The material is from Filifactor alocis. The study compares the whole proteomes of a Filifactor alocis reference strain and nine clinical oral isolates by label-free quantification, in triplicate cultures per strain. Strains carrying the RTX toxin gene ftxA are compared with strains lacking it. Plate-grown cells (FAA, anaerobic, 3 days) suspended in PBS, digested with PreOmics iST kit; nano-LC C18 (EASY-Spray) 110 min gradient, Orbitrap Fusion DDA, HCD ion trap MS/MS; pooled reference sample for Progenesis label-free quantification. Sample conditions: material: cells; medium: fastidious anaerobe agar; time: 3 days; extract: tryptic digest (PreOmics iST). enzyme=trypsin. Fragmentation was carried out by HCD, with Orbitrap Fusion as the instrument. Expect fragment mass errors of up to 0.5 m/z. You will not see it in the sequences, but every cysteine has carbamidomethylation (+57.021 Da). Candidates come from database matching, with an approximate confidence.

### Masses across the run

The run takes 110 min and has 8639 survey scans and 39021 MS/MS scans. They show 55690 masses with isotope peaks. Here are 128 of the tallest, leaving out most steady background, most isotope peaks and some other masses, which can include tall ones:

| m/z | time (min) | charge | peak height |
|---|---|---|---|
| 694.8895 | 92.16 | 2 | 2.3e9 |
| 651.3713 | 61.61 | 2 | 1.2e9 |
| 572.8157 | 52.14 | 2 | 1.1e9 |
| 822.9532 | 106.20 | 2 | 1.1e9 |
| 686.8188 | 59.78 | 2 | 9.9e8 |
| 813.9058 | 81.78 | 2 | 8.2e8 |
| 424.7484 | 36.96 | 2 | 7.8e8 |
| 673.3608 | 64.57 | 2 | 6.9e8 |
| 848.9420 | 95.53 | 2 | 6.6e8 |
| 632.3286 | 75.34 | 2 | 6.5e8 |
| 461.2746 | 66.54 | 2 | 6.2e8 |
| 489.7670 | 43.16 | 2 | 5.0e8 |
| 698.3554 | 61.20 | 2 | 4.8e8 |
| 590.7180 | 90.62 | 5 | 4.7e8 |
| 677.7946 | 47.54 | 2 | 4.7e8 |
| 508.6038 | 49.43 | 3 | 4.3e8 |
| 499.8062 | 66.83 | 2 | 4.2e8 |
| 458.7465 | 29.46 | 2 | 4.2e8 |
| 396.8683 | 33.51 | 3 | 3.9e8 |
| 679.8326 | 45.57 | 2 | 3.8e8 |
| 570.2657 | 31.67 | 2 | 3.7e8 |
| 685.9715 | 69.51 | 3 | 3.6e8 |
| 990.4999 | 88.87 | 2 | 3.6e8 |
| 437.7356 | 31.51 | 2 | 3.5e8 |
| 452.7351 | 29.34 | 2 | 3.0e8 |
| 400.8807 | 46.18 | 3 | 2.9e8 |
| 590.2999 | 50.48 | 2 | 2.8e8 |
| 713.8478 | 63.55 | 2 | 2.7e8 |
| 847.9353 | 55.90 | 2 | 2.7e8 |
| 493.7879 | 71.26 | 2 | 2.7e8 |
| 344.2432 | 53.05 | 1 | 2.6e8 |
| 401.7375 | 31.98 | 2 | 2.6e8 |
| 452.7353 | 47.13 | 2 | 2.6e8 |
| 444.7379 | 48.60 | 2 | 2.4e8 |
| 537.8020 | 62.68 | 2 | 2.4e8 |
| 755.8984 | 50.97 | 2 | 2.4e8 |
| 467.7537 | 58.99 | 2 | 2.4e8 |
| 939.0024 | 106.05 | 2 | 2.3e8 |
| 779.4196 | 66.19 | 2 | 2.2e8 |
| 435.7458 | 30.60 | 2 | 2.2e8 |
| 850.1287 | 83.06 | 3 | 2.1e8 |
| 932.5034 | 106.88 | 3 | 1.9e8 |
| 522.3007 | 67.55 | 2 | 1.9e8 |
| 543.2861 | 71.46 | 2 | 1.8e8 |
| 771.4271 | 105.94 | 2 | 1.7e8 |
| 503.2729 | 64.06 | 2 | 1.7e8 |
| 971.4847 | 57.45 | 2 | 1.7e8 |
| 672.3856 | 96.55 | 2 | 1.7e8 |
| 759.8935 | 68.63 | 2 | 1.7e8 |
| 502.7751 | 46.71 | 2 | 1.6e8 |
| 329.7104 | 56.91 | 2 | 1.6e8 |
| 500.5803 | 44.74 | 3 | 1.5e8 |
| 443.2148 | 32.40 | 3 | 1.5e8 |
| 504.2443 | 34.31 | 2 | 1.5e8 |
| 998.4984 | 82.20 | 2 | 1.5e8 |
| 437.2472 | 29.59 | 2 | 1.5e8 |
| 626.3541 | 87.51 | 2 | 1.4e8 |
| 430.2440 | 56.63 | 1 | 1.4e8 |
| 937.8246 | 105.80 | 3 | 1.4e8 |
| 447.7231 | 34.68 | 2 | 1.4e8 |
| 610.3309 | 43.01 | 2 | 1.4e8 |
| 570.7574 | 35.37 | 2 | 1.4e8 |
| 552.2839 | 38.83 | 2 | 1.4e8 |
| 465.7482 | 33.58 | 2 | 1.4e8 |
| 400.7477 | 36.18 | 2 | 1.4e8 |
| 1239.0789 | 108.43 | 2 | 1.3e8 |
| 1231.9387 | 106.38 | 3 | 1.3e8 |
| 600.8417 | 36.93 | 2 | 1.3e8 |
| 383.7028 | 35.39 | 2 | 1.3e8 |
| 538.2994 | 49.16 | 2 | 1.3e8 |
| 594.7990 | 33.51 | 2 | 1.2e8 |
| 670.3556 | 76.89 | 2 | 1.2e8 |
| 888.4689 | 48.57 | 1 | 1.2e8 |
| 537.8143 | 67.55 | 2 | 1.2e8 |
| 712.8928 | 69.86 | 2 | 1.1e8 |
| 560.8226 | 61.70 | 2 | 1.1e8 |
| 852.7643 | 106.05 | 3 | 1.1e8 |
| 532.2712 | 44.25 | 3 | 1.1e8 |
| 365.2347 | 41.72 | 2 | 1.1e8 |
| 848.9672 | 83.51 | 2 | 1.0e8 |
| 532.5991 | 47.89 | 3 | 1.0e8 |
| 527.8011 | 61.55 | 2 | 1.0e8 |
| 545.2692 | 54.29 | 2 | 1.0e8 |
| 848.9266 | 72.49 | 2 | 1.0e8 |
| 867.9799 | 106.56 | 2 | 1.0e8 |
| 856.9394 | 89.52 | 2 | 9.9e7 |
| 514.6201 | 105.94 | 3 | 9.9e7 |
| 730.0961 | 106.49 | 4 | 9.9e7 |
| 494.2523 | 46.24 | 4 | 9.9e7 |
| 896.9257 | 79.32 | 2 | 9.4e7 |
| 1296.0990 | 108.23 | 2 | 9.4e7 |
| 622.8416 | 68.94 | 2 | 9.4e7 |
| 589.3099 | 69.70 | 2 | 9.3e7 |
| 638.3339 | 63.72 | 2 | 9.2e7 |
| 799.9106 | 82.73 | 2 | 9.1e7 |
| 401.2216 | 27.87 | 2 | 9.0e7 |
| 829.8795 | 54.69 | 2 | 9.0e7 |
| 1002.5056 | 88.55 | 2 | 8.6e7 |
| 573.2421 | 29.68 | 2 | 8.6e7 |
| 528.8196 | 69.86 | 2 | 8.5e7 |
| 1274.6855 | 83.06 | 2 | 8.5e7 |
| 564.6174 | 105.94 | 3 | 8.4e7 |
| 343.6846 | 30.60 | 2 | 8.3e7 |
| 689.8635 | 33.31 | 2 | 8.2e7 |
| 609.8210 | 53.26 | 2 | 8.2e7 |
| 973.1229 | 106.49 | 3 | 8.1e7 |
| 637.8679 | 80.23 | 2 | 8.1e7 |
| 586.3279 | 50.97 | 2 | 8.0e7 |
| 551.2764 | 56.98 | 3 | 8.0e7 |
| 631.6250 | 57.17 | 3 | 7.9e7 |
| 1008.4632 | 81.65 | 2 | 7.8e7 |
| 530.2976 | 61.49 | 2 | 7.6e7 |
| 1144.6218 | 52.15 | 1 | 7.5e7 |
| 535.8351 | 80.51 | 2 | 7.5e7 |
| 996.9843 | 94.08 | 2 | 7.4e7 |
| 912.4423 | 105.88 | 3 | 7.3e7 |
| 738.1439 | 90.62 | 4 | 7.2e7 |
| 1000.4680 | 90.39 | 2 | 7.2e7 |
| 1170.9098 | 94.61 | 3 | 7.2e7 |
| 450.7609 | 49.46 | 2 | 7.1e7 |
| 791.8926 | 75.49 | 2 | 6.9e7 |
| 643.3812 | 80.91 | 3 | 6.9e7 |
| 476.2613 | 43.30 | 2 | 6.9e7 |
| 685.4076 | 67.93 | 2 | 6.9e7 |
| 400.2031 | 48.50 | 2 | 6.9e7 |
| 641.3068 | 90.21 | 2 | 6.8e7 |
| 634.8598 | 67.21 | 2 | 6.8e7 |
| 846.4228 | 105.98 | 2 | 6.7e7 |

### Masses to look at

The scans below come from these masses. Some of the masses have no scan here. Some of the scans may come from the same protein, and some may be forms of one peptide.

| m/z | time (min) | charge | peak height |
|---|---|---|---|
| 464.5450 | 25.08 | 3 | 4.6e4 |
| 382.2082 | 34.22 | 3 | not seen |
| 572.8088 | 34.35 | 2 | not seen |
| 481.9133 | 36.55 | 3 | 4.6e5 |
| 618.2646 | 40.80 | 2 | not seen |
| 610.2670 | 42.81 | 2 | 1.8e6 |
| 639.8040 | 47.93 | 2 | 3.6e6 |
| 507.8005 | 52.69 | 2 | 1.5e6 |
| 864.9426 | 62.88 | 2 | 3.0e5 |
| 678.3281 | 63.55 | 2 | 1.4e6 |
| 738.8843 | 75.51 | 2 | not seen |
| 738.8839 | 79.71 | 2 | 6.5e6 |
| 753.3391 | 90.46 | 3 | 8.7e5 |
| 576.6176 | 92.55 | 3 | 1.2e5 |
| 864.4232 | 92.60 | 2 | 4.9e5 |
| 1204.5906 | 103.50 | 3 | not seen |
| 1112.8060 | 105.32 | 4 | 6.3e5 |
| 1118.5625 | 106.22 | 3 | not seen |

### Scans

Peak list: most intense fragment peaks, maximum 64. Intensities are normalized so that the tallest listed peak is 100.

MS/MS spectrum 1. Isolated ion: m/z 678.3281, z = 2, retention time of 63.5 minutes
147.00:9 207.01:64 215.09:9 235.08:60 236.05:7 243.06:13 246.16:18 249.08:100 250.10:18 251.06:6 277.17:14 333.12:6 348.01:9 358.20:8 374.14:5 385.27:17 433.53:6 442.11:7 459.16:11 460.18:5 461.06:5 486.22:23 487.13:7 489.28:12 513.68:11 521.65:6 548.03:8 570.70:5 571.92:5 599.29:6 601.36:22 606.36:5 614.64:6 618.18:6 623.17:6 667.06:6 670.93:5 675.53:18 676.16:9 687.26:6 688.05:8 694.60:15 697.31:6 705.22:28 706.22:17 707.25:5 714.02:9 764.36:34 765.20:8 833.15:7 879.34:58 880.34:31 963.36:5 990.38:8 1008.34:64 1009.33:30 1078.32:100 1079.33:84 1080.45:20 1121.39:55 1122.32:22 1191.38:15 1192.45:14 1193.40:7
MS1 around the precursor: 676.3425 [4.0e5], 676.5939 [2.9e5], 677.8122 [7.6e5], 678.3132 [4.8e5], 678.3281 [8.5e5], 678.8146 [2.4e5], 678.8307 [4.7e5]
Matched peaks:
ion	m/z
a2	207.01
b2	235.08
b3	348.01
y3	385.27
b4-H2O	459.16
y4	486.22
y4 isotope	487.13
y5	601.36
y6	764.36
y6 isotope	765.20
y7	879.34
y7 isotope	880.34
y8-H2O	990.38
y8	1008.34
y8 isotope	1009.33
y9	1121.39
y9 isotope	1122.32
Peptide call: AYLEDYDTPIR - almost certain

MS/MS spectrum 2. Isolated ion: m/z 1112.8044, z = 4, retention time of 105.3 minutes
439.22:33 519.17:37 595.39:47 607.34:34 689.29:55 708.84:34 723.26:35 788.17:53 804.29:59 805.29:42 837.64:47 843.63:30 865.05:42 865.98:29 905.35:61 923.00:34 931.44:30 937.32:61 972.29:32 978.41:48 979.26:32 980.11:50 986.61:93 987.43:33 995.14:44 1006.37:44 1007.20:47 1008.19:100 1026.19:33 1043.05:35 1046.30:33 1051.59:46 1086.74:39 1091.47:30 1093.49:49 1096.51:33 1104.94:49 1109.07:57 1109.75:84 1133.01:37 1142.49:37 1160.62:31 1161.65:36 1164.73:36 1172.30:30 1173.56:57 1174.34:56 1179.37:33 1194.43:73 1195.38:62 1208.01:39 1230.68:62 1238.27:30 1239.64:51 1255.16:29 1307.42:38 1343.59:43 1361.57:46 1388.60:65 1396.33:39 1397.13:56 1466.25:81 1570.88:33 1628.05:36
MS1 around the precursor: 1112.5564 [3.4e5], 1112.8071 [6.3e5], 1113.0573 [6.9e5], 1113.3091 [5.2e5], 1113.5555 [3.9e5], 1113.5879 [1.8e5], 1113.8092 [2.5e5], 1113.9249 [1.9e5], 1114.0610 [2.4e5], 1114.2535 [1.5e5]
Matched peaks:
ion	m/z
y4	519.17
b5	595.39
y6	689.29
b12++	723.26
y7	804.29
y8	905.35
b17++	995.14
y9	1006.37
b18++	1051.59
y10	1093.49
y21++	1109.07
b20++	1160.62
y11	1194.43
y11 isotope	1195.38
y23++	1230.68
y26++	1388.60
b26++	1466.25
b29++	1628.05
Peptide call: RPVEIPNSEFEM[Oxidation]EVDTVIMSLGTKPN[Deamidated]PLITSTTDGLETNR - about even; alternatively RPVEIPNSEFEM[Oxidation]EVDTVIMSLGTKPNPLITSTTDGLETNR with an M+1 precursor - less likely; alternatively RPVEIPN[Deamidated]SEFEM[Oxidation]EVDTVIMSLGTKPNPLITSTTDGLETNR - less likely

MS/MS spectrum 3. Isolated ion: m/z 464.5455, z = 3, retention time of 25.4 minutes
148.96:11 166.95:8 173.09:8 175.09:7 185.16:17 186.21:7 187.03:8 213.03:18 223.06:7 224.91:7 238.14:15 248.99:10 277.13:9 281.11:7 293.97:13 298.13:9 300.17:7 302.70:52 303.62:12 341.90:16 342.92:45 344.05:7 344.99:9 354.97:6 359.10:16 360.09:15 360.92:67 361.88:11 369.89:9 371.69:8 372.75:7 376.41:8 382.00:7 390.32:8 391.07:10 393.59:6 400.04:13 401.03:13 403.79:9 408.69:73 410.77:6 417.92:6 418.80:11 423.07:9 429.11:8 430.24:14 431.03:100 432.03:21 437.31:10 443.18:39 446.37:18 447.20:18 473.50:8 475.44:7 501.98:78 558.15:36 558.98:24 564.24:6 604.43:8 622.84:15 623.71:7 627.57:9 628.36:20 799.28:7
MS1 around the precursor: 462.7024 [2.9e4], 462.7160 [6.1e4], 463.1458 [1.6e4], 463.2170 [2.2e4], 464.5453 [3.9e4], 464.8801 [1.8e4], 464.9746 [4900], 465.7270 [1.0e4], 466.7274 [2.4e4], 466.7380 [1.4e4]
Matched peaks:
ion	m/z
y1	175.09
y4++	238.14
a2	248.99
b2	277.13
y5++	302.70
b3	390.32
y7++	408.69
b4-H2O	429.11
b4	447.20
y8++	473.50
y4	475.44
y9++	501.98
y10++ or b5-H2O	558.15
y5	604.43
y11++	622.84
Peptide call: M[Oxidation]ELGEPDESGRR - almost certain

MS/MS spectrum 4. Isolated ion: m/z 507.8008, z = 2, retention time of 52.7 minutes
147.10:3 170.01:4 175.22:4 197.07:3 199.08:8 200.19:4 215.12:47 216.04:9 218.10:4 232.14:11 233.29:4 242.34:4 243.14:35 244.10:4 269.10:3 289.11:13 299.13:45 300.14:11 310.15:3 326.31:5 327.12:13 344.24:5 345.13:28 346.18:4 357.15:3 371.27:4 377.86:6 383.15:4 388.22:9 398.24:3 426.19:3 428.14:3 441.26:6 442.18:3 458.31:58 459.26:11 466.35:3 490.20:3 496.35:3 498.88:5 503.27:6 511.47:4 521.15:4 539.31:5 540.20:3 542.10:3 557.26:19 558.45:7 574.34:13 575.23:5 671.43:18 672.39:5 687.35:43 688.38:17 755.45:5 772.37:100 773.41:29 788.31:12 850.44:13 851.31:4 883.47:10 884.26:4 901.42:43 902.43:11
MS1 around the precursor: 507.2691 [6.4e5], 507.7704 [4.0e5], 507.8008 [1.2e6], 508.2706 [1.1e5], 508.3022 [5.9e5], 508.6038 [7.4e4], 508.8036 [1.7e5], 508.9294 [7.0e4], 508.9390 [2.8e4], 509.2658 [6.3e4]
Matched peaks:
ion	m/z
y1	175.22
a2	215.12
y2	232.14
b2	243.14
b3-H2O	326.31
y3-H2O or b3-NH3	327.12
b3	344.24
y3	345.13
y4	458.31
y4 isotope	459.26
precursor-H2O++	498.88
b5	557.26
b5 isotope	558.45
y6	671.43
y6 isotope	672.39
y7	772.37
y7 isotope	773.41
y8-H2O	883.47
y8	901.42
y8 isotope	902.43
Peptide call: IETNVIIGR - almost certain

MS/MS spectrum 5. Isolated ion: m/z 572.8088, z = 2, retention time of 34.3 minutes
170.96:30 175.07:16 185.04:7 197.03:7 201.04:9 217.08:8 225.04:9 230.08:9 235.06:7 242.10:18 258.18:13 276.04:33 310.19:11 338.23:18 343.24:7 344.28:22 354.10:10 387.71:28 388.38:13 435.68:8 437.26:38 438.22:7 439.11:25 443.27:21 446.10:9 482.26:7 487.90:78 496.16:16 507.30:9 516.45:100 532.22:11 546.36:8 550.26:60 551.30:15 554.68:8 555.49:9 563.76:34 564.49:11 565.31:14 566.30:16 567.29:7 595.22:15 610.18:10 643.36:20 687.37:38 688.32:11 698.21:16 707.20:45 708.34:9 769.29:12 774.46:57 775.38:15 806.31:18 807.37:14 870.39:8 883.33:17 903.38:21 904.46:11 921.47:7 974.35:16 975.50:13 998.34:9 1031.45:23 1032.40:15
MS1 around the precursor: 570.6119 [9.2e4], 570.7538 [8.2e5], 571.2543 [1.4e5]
Matched peaks:
ion	m/z
b2	170.96
y1	175.07
b3	242.10
y2	338.23
a4	343.24
y5++	344.28
y6++	387.71
y3	437.26
y3 isotope	438.22
y8++	487.90
y9++	516.45
y4-H2O	532.22
y4	550.26
y4 isotope	551.30
precursor-H2O++	563.76
b6	595.22
y5	687.37
y5 isotope	688.32
y6	774.46
y6 isotope	775.38
y7	903.38
y7 isotope	904.46
y8	974.35
y9	1031.45
y9 isotope	1032.40
Peptide call: LGAESHIVYR - almost certain

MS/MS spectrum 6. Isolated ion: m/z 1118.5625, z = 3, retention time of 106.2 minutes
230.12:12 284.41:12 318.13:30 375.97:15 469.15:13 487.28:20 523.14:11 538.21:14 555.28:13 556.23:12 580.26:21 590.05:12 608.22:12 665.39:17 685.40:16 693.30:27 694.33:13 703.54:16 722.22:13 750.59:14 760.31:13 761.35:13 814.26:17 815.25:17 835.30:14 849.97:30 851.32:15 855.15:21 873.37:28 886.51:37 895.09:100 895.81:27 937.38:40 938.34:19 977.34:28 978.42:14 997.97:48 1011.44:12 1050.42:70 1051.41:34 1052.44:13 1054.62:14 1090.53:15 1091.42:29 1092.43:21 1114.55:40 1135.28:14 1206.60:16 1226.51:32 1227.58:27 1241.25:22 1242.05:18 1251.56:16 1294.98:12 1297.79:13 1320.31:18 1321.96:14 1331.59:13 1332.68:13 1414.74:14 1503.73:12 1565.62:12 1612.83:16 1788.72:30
Matched peaks:
ion	m/z
b3	318.13
y8++	469.15
y5	665.39
b9	760.31
y6-H2O	761.35
b18-H2O++	851.32
b10	873.37
y17++	895.09
y8	937.38
y8 isotope	938.34
y9	1050.42
y9 isotope	1051.41
y11	1206.60
y23++	1241.25
y24++	1297.79
b16	1565.62
y17	1788.72
Peptide call: AVFIGSGAGLPMFM[Oxidation]GIPGENANGVLSANEFLTR - about even; alternatively AVFIGSGAGLPM[Oxidation]FMGIPGENANGVLSANEFLTR - about even
The peaks do not settle the modification site.

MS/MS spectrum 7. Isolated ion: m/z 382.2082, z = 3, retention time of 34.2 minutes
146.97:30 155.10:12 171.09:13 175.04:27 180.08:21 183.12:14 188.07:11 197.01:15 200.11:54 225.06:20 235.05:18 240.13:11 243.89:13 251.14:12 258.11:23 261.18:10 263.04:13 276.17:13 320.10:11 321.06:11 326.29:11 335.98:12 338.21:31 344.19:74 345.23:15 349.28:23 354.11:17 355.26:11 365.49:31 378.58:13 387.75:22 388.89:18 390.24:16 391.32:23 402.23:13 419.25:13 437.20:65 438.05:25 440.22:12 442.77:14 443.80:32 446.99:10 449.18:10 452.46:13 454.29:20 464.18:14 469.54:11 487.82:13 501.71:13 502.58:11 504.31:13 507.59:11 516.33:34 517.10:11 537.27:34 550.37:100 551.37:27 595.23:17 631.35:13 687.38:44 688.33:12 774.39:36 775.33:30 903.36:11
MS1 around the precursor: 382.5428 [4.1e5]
Same neutral mass as scan 5, at another charge and at about the same time. Recurring here: that scan's y4, y5, y5++, y6, y6++, y7, y8++ and y9++.
Matched peaks:
ion	m/z
b2	171.09
y1	175.04
y2-H2O	320.10
y2	338.21
y5++	344.19
y6++	387.75
y3-H2O	419.25
y3	437.20
y3 isotope	438.05
b5-H2O	440.22
y7++	452.46
y8++	487.82
y9++	516.33
y4	550.37
y4 isotope	551.37
b6	595.23
y5	687.38
y5 isotope	688.33
y6	774.39
y7	903.36
Peptide call: LGAESHIVYR - almost certain

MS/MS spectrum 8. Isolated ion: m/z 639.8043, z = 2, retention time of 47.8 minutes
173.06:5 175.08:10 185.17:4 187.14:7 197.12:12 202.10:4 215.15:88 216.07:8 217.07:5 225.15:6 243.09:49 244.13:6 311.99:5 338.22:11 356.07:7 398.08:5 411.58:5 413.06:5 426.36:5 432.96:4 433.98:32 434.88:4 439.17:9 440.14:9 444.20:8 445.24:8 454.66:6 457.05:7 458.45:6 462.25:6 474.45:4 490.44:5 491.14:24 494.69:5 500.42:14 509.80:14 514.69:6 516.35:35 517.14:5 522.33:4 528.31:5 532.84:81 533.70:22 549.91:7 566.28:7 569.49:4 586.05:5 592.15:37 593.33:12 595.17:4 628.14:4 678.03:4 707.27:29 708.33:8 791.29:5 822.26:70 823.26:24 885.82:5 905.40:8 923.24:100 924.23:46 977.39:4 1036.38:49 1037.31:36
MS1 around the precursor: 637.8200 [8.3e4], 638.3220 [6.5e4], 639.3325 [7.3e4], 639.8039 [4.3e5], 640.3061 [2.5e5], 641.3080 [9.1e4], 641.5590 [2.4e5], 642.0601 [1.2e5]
Matched peaks:
ion	m/z
y1	175.08
a2	215.15
b2-H2O	225.15
b2	243.09
b3-H2O	338.22
b3	356.07
y7++	411.58
y3	433.98
y3 isotope	434.88
b4-H2O	439.17
b4	457.05
y8++	462.25
y4	491.14
y9-H2O++	509.80
y5	592.15
y5 isotope	593.33
y6	707.27
y6 isotope	708.33
y7	822.26
y7 isotope	823.26
y8	923.24
y8 isotope	924.23
a9	977.39
y9	1036.38
y9 isotope	1037.31
Peptide call: EILTDDTGCVR - almost certain

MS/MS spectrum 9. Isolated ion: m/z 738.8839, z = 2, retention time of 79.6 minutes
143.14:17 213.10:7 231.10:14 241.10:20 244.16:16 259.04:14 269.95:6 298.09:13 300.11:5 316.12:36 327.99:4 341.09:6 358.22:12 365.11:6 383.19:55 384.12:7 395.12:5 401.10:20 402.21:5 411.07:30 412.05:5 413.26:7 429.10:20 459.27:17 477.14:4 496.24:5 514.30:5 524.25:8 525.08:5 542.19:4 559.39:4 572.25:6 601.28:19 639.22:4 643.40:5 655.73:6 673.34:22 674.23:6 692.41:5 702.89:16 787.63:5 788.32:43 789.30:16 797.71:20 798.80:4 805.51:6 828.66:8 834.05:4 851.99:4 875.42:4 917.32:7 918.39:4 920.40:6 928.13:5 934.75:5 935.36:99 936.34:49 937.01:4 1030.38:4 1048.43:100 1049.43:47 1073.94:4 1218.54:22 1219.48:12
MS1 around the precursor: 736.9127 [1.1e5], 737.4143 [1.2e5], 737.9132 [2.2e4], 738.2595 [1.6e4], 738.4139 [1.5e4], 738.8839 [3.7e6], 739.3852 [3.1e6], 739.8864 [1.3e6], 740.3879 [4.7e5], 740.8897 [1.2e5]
Matched peaks:
ion	m/z
a2	231.10
b2-H2O	241.10
y2	244.16
b2	259.04
b3-H2O	298.09
b3	316.12
y3-NH3	341.09
y3	358.22
a4	401.10
b4-H2O	411.07
b4-H2O isotope	412.05
b4	429.10
y4	459.27
a5	514.30
b5-H2O	524.25
b5	542.19
y5	572.25
y6	673.34
y6 isotope	674.23
y7	788.32
y7 isotope	789.30
y8-H2O	917.32
y8	935.36
y8 isotope	936.34
y9-H2O	1030.38
y9	1048.43
y9 isotope	1049.43
y11	1218.54
y11 isotope	1219.48
Peptide call: EEGIIFDTLTNPK - almost certain

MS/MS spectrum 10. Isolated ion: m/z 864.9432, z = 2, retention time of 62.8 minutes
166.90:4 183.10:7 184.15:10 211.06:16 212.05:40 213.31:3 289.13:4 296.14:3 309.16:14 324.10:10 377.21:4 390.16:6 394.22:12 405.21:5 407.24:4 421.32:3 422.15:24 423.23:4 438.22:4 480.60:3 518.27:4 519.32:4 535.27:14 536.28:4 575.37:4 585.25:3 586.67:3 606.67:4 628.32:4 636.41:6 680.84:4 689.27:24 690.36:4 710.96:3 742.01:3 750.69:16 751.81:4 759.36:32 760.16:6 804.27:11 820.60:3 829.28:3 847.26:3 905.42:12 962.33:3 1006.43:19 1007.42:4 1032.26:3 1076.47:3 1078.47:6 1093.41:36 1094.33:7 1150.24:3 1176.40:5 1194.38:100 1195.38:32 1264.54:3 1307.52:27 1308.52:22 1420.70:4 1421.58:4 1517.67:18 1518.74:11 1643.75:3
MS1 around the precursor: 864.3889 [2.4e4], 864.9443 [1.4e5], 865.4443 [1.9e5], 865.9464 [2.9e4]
Matched peaks:
ion	m/z
a2	184.15
b2	212.05
y2	289.13
b3	309.16
y3	390.16
a4	394.22
b4-NH3	405.21
b4	422.15
b4 isotope	423.23
b5-NH3	518.27
b5	535.27
b5 isotope	536.28
b6	636.41
y6	689.27
y6 isotope	690.36
y13++	710.96
y14++	759.36
y7	804.27
y8	905.42
y9	1006.43
y9 isotope	1007.42
y10-NH3	1076.47
y10	1093.41
y10 isotope	1094.33
y11-H2O	1176.40
y11	1194.38
y11 isotope	1195.38
y12	1307.52
y12 isotope	1308.52
y13	1420.70
y13 isotope	1421.58
y14	1517.67
y14 isotope	1518.74
Peptide call: PNPLITSTTDGLETNR - almost certain

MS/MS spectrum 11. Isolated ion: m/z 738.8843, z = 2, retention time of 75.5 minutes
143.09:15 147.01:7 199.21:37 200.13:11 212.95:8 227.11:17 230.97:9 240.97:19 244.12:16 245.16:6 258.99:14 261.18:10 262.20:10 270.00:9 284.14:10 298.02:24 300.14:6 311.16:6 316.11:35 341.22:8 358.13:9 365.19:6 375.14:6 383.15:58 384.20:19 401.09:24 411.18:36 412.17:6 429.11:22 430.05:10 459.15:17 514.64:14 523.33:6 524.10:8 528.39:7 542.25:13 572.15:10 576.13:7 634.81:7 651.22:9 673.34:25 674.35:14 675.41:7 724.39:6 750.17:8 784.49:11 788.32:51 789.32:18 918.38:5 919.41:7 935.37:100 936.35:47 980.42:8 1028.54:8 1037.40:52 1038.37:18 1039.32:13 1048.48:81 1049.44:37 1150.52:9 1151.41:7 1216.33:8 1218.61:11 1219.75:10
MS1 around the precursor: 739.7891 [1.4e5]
The same precursor as scan 9, but 4 min earlier. The peaks in common include that scan's y2, y3, y4, y6, y7, y8, y9 and y11.
Matched peaks:
ion	m/z
y1	147.01
y2-NH3	227.11
a2	230.97
b2-H2O	240.97
y2	244.12
b2	258.99
b3-H2O	298.02
b3	316.11
y3	358.13
a4	401.09
b4-H2O	411.18
b4-H2O isotope	412.17
b4	429.11
y4	459.15
b5-H2O	524.10
b5	542.25
y5 or y10-H2O++	572.15
y6	673.34
y7	788.32
y7 isotope	789.32
y8-NH3	918.38
y8	935.37
y8 isotope	936.35
y9	1048.48
y9 isotope	1049.44
y11	1218.61
y11 isotope	1219.75
Peptide call: EEGIIFDTLTNPK - almost certain

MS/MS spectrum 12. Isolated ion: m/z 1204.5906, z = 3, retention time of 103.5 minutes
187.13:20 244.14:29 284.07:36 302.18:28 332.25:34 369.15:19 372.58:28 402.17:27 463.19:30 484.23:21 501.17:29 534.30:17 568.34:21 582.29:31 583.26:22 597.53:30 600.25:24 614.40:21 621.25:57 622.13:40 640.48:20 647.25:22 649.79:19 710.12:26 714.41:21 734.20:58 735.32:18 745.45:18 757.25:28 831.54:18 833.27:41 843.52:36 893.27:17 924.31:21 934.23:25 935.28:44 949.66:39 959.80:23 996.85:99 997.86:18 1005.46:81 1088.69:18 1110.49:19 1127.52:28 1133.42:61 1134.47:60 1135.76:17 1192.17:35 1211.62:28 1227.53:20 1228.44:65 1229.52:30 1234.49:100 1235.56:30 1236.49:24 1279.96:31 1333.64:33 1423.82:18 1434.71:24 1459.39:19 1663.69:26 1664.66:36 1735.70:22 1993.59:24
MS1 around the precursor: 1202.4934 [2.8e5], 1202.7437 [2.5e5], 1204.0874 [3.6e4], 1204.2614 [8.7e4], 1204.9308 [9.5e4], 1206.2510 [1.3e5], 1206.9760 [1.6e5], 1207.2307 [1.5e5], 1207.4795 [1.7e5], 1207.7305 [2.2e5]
Matched peaks:
ion	m/z
y2-NH3	187.13
y4	332.25
b3	402.17
y5	463.19
b4-NH3	484.23
b4	501.17
y6	534.30
b5-H2O	582.29
b5	600.25
y7	621.25
b6	714.41
y8	734.20
y8 isotope	735.32
y9	833.27
b7	843.52
y10	934.23
y21++	949.66
y11	1005.46
b10-H2O	1110.49
y13	1133.42
y26++	1192.17
b11-H2O	1211.62
y14	1234.49
y14 isotope	1235.56
y15	1333.64
y16	1434.71
y19	1663.69
Peptide call: QCIVVNEN[Deamidated]GLTSLEGVYAGGDTVTGAATVISAMGAGK - less likely

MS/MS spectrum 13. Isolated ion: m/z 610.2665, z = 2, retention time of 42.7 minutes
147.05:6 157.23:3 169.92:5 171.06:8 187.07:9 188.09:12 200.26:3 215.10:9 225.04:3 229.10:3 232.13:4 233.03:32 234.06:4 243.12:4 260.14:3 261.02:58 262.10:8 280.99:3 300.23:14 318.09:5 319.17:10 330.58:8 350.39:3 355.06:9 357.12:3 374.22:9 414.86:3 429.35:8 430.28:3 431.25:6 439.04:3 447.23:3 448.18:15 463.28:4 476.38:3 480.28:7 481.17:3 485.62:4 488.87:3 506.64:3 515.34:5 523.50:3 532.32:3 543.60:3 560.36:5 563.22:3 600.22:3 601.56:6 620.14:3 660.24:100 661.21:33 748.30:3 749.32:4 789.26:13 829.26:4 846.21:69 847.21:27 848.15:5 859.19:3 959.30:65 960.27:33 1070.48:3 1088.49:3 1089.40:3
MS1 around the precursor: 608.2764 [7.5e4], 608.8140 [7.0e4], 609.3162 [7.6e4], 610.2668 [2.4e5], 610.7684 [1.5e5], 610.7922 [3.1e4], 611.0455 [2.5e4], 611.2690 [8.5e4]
Matched peaks:
ion	m/z
y2-NH3	215.10
y2	232.13
a2	233.03
b2-H2O	243.12
b2	261.02
y3	319.17
y6++	330.58
b3	374.22
b4	431.25
y4	448.18
y9++	480.28
y5	563.22
y6	660.24
y6 isotope	661.21
y7	789.26
y8-NH3	829.26
y8	846.21
y8 isotope	847.21
y9	959.30
y9 isotope	960.27
y10-H2O	1070.48
y10	1088.49
Peptide call: MELGEPDESGR - almost certain

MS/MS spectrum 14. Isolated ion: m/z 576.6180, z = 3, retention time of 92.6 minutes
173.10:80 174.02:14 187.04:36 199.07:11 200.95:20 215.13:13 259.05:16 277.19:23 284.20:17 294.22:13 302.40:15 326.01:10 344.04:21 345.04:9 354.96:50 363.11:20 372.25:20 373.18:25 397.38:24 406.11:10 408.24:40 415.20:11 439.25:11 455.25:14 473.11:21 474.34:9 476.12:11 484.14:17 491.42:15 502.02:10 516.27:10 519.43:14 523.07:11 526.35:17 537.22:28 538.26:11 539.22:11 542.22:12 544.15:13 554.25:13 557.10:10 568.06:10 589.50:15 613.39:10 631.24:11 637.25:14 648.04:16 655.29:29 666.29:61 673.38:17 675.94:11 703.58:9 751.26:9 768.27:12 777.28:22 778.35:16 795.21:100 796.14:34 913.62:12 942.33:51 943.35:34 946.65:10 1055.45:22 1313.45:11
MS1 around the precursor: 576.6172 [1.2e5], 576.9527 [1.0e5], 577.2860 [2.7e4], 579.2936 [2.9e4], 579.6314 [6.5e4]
Matched peaks:
ion	m/z
a2	173.10
b2	200.95
y2-NH3	277.19
b3-H2O	284.20
y2	294.22
y3	408.24
b4	415.20
a5	516.27
y4	537.22
y4 isotope	538.26
b5	544.15
b6-H2O	655.29
y5	666.29
b6	673.38
y6-H2O	777.28
y6	795.21
y6 isotope	796.14
y7	942.33
y7 isotope	943.35
y8	1055.45
y10	1313.45
Peptide call: TVTIEELFEEENFK - almost certain

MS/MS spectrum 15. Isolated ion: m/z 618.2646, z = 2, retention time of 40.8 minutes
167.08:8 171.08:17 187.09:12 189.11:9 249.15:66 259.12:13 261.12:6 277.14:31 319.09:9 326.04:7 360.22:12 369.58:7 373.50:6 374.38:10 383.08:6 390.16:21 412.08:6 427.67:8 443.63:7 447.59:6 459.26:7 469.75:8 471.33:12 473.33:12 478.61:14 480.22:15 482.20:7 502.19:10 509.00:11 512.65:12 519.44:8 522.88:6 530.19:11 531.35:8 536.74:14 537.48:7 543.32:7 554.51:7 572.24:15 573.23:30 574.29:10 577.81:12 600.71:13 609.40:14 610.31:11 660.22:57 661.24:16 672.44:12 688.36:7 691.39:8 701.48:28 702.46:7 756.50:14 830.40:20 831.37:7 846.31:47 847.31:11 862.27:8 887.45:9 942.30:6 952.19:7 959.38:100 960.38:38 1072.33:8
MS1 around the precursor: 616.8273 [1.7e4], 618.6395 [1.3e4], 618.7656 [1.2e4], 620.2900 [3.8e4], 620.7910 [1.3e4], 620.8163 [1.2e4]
Against scan 13, this peptide measures about 16.00 Da heavier. Recurring here: scan 13's y3, y6, y8, y9 and y9++. Shifted by that mass: scan 13's b2 to 277.14, b3 to 390.16.
Matched peaks:
ion	m/z
a2	249.15
b2-H2O	259.12
b2	277.14
y3	319.09
b3	390.16
y9-H2O++	471.33
y9++	480.22
precursor-H2O++	609.40
y6	660.22
y6 isotope	661.24
y8	846.31
y8 isotope	847.31
y9-NH3	942.30
y9	959.38
y9 isotope	960.38
Peptide call: M[Oxidation]ELGEPDESGR - almost certain

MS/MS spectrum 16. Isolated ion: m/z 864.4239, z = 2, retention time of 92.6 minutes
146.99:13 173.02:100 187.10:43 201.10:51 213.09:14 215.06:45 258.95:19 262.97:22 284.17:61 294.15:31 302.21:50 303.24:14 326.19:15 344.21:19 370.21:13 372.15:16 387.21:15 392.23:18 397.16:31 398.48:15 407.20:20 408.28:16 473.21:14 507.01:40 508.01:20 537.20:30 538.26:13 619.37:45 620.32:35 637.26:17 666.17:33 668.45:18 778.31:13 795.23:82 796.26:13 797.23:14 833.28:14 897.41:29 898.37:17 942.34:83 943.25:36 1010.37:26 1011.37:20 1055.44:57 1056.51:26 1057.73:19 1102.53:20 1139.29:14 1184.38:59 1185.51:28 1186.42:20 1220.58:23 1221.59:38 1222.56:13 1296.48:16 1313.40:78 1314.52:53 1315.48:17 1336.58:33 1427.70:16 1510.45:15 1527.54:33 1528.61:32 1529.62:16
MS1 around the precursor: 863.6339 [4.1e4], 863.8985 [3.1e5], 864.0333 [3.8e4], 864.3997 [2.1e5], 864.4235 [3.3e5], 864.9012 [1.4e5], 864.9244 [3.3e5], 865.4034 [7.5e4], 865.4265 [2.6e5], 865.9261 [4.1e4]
Same neutral mass as scan 14, in a different charge state and at about the same time. The peaks in common include that scan's b2, y2, y4, y5, y6, y7, y8 and y10.
Matched peaks:
ion	m/z
y1	146.99
a2	173.02
b2	201.10
b3-H2O	284.17
y2	294.15
b3	302.21
a4	387.21
b4-H2O	397.16
y4	537.20
y4 isotope	538.26
y5	666.17
y6-NH3	778.31
y6	795.23
y6 isotope	796.26
y7	942.34
y7 isotope	943.25
y8	1055.44
y8 isotope	1056.51
y9	1184.38
y9 isotope	1185.51
y10-NH3	1296.48
y10	1313.40
y10 isotope	1314.52
y12	1527.54
y12 isotope	1528.61
Peptide call: TVTIEELFEEENFK - almost certain

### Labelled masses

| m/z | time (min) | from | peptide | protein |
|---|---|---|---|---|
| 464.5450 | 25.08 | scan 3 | M[Oxidation]ELGEPDESGRR | gltA |
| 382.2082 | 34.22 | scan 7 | LGAESHIVYR | gltA |
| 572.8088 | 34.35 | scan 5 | LGAESHIVYR | gltA |
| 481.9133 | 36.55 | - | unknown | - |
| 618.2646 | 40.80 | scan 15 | M[Oxidation]ELGEPDESGR | gltA |
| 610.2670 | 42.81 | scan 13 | MELGEPDESGR | gltA |
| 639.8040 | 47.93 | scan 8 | EILTDDTGCVR | gltA |
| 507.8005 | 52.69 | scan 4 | IETNVIIGR | gltA |
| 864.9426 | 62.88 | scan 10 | PNPLITSTTDGLETNR | gltA |
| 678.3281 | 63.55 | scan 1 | AYLEDYDTPIR | gltA |
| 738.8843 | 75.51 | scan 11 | EEGIIFDTLTNPK | gltA |
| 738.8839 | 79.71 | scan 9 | EEGIIFDTLTNPK | gltA |
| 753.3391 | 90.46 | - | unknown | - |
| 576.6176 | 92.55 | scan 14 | TVTIEELFEEENFK | gltA |
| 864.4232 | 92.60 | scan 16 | TVTIEELFEEENFK | gltA |
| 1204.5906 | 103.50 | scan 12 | QCIVVNEN[Deamidated]GLTSLEGVYAGGDTVTGAATVISAMGAGK (only a guess) | gltA, if the peptide is right |
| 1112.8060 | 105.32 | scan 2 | RPVEIPNSEFEM[Oxidation]EVDTVIMSLGTKPN[Deamidated]PLITSTTDGLETNR (modification uncertain) | gltA |
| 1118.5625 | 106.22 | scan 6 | AVFIGSGAGLPMFM[Oxidation]GIPGENANGVLSANEFLTR (site uncertain) | gltA |

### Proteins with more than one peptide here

- Scans 1, 2, 3, 4, 5, 6, 7, 8, 9, 10, 11, 13, 14, 15 and 16: 11 peptides of Glutamate synthase (NADPH), homotetrameric (gltA, D6GR40). These scans cover residues 207-262, 268-278, 302-311, 329-352 and 359-410 of its 465 residues. Scan 12 may belong here too.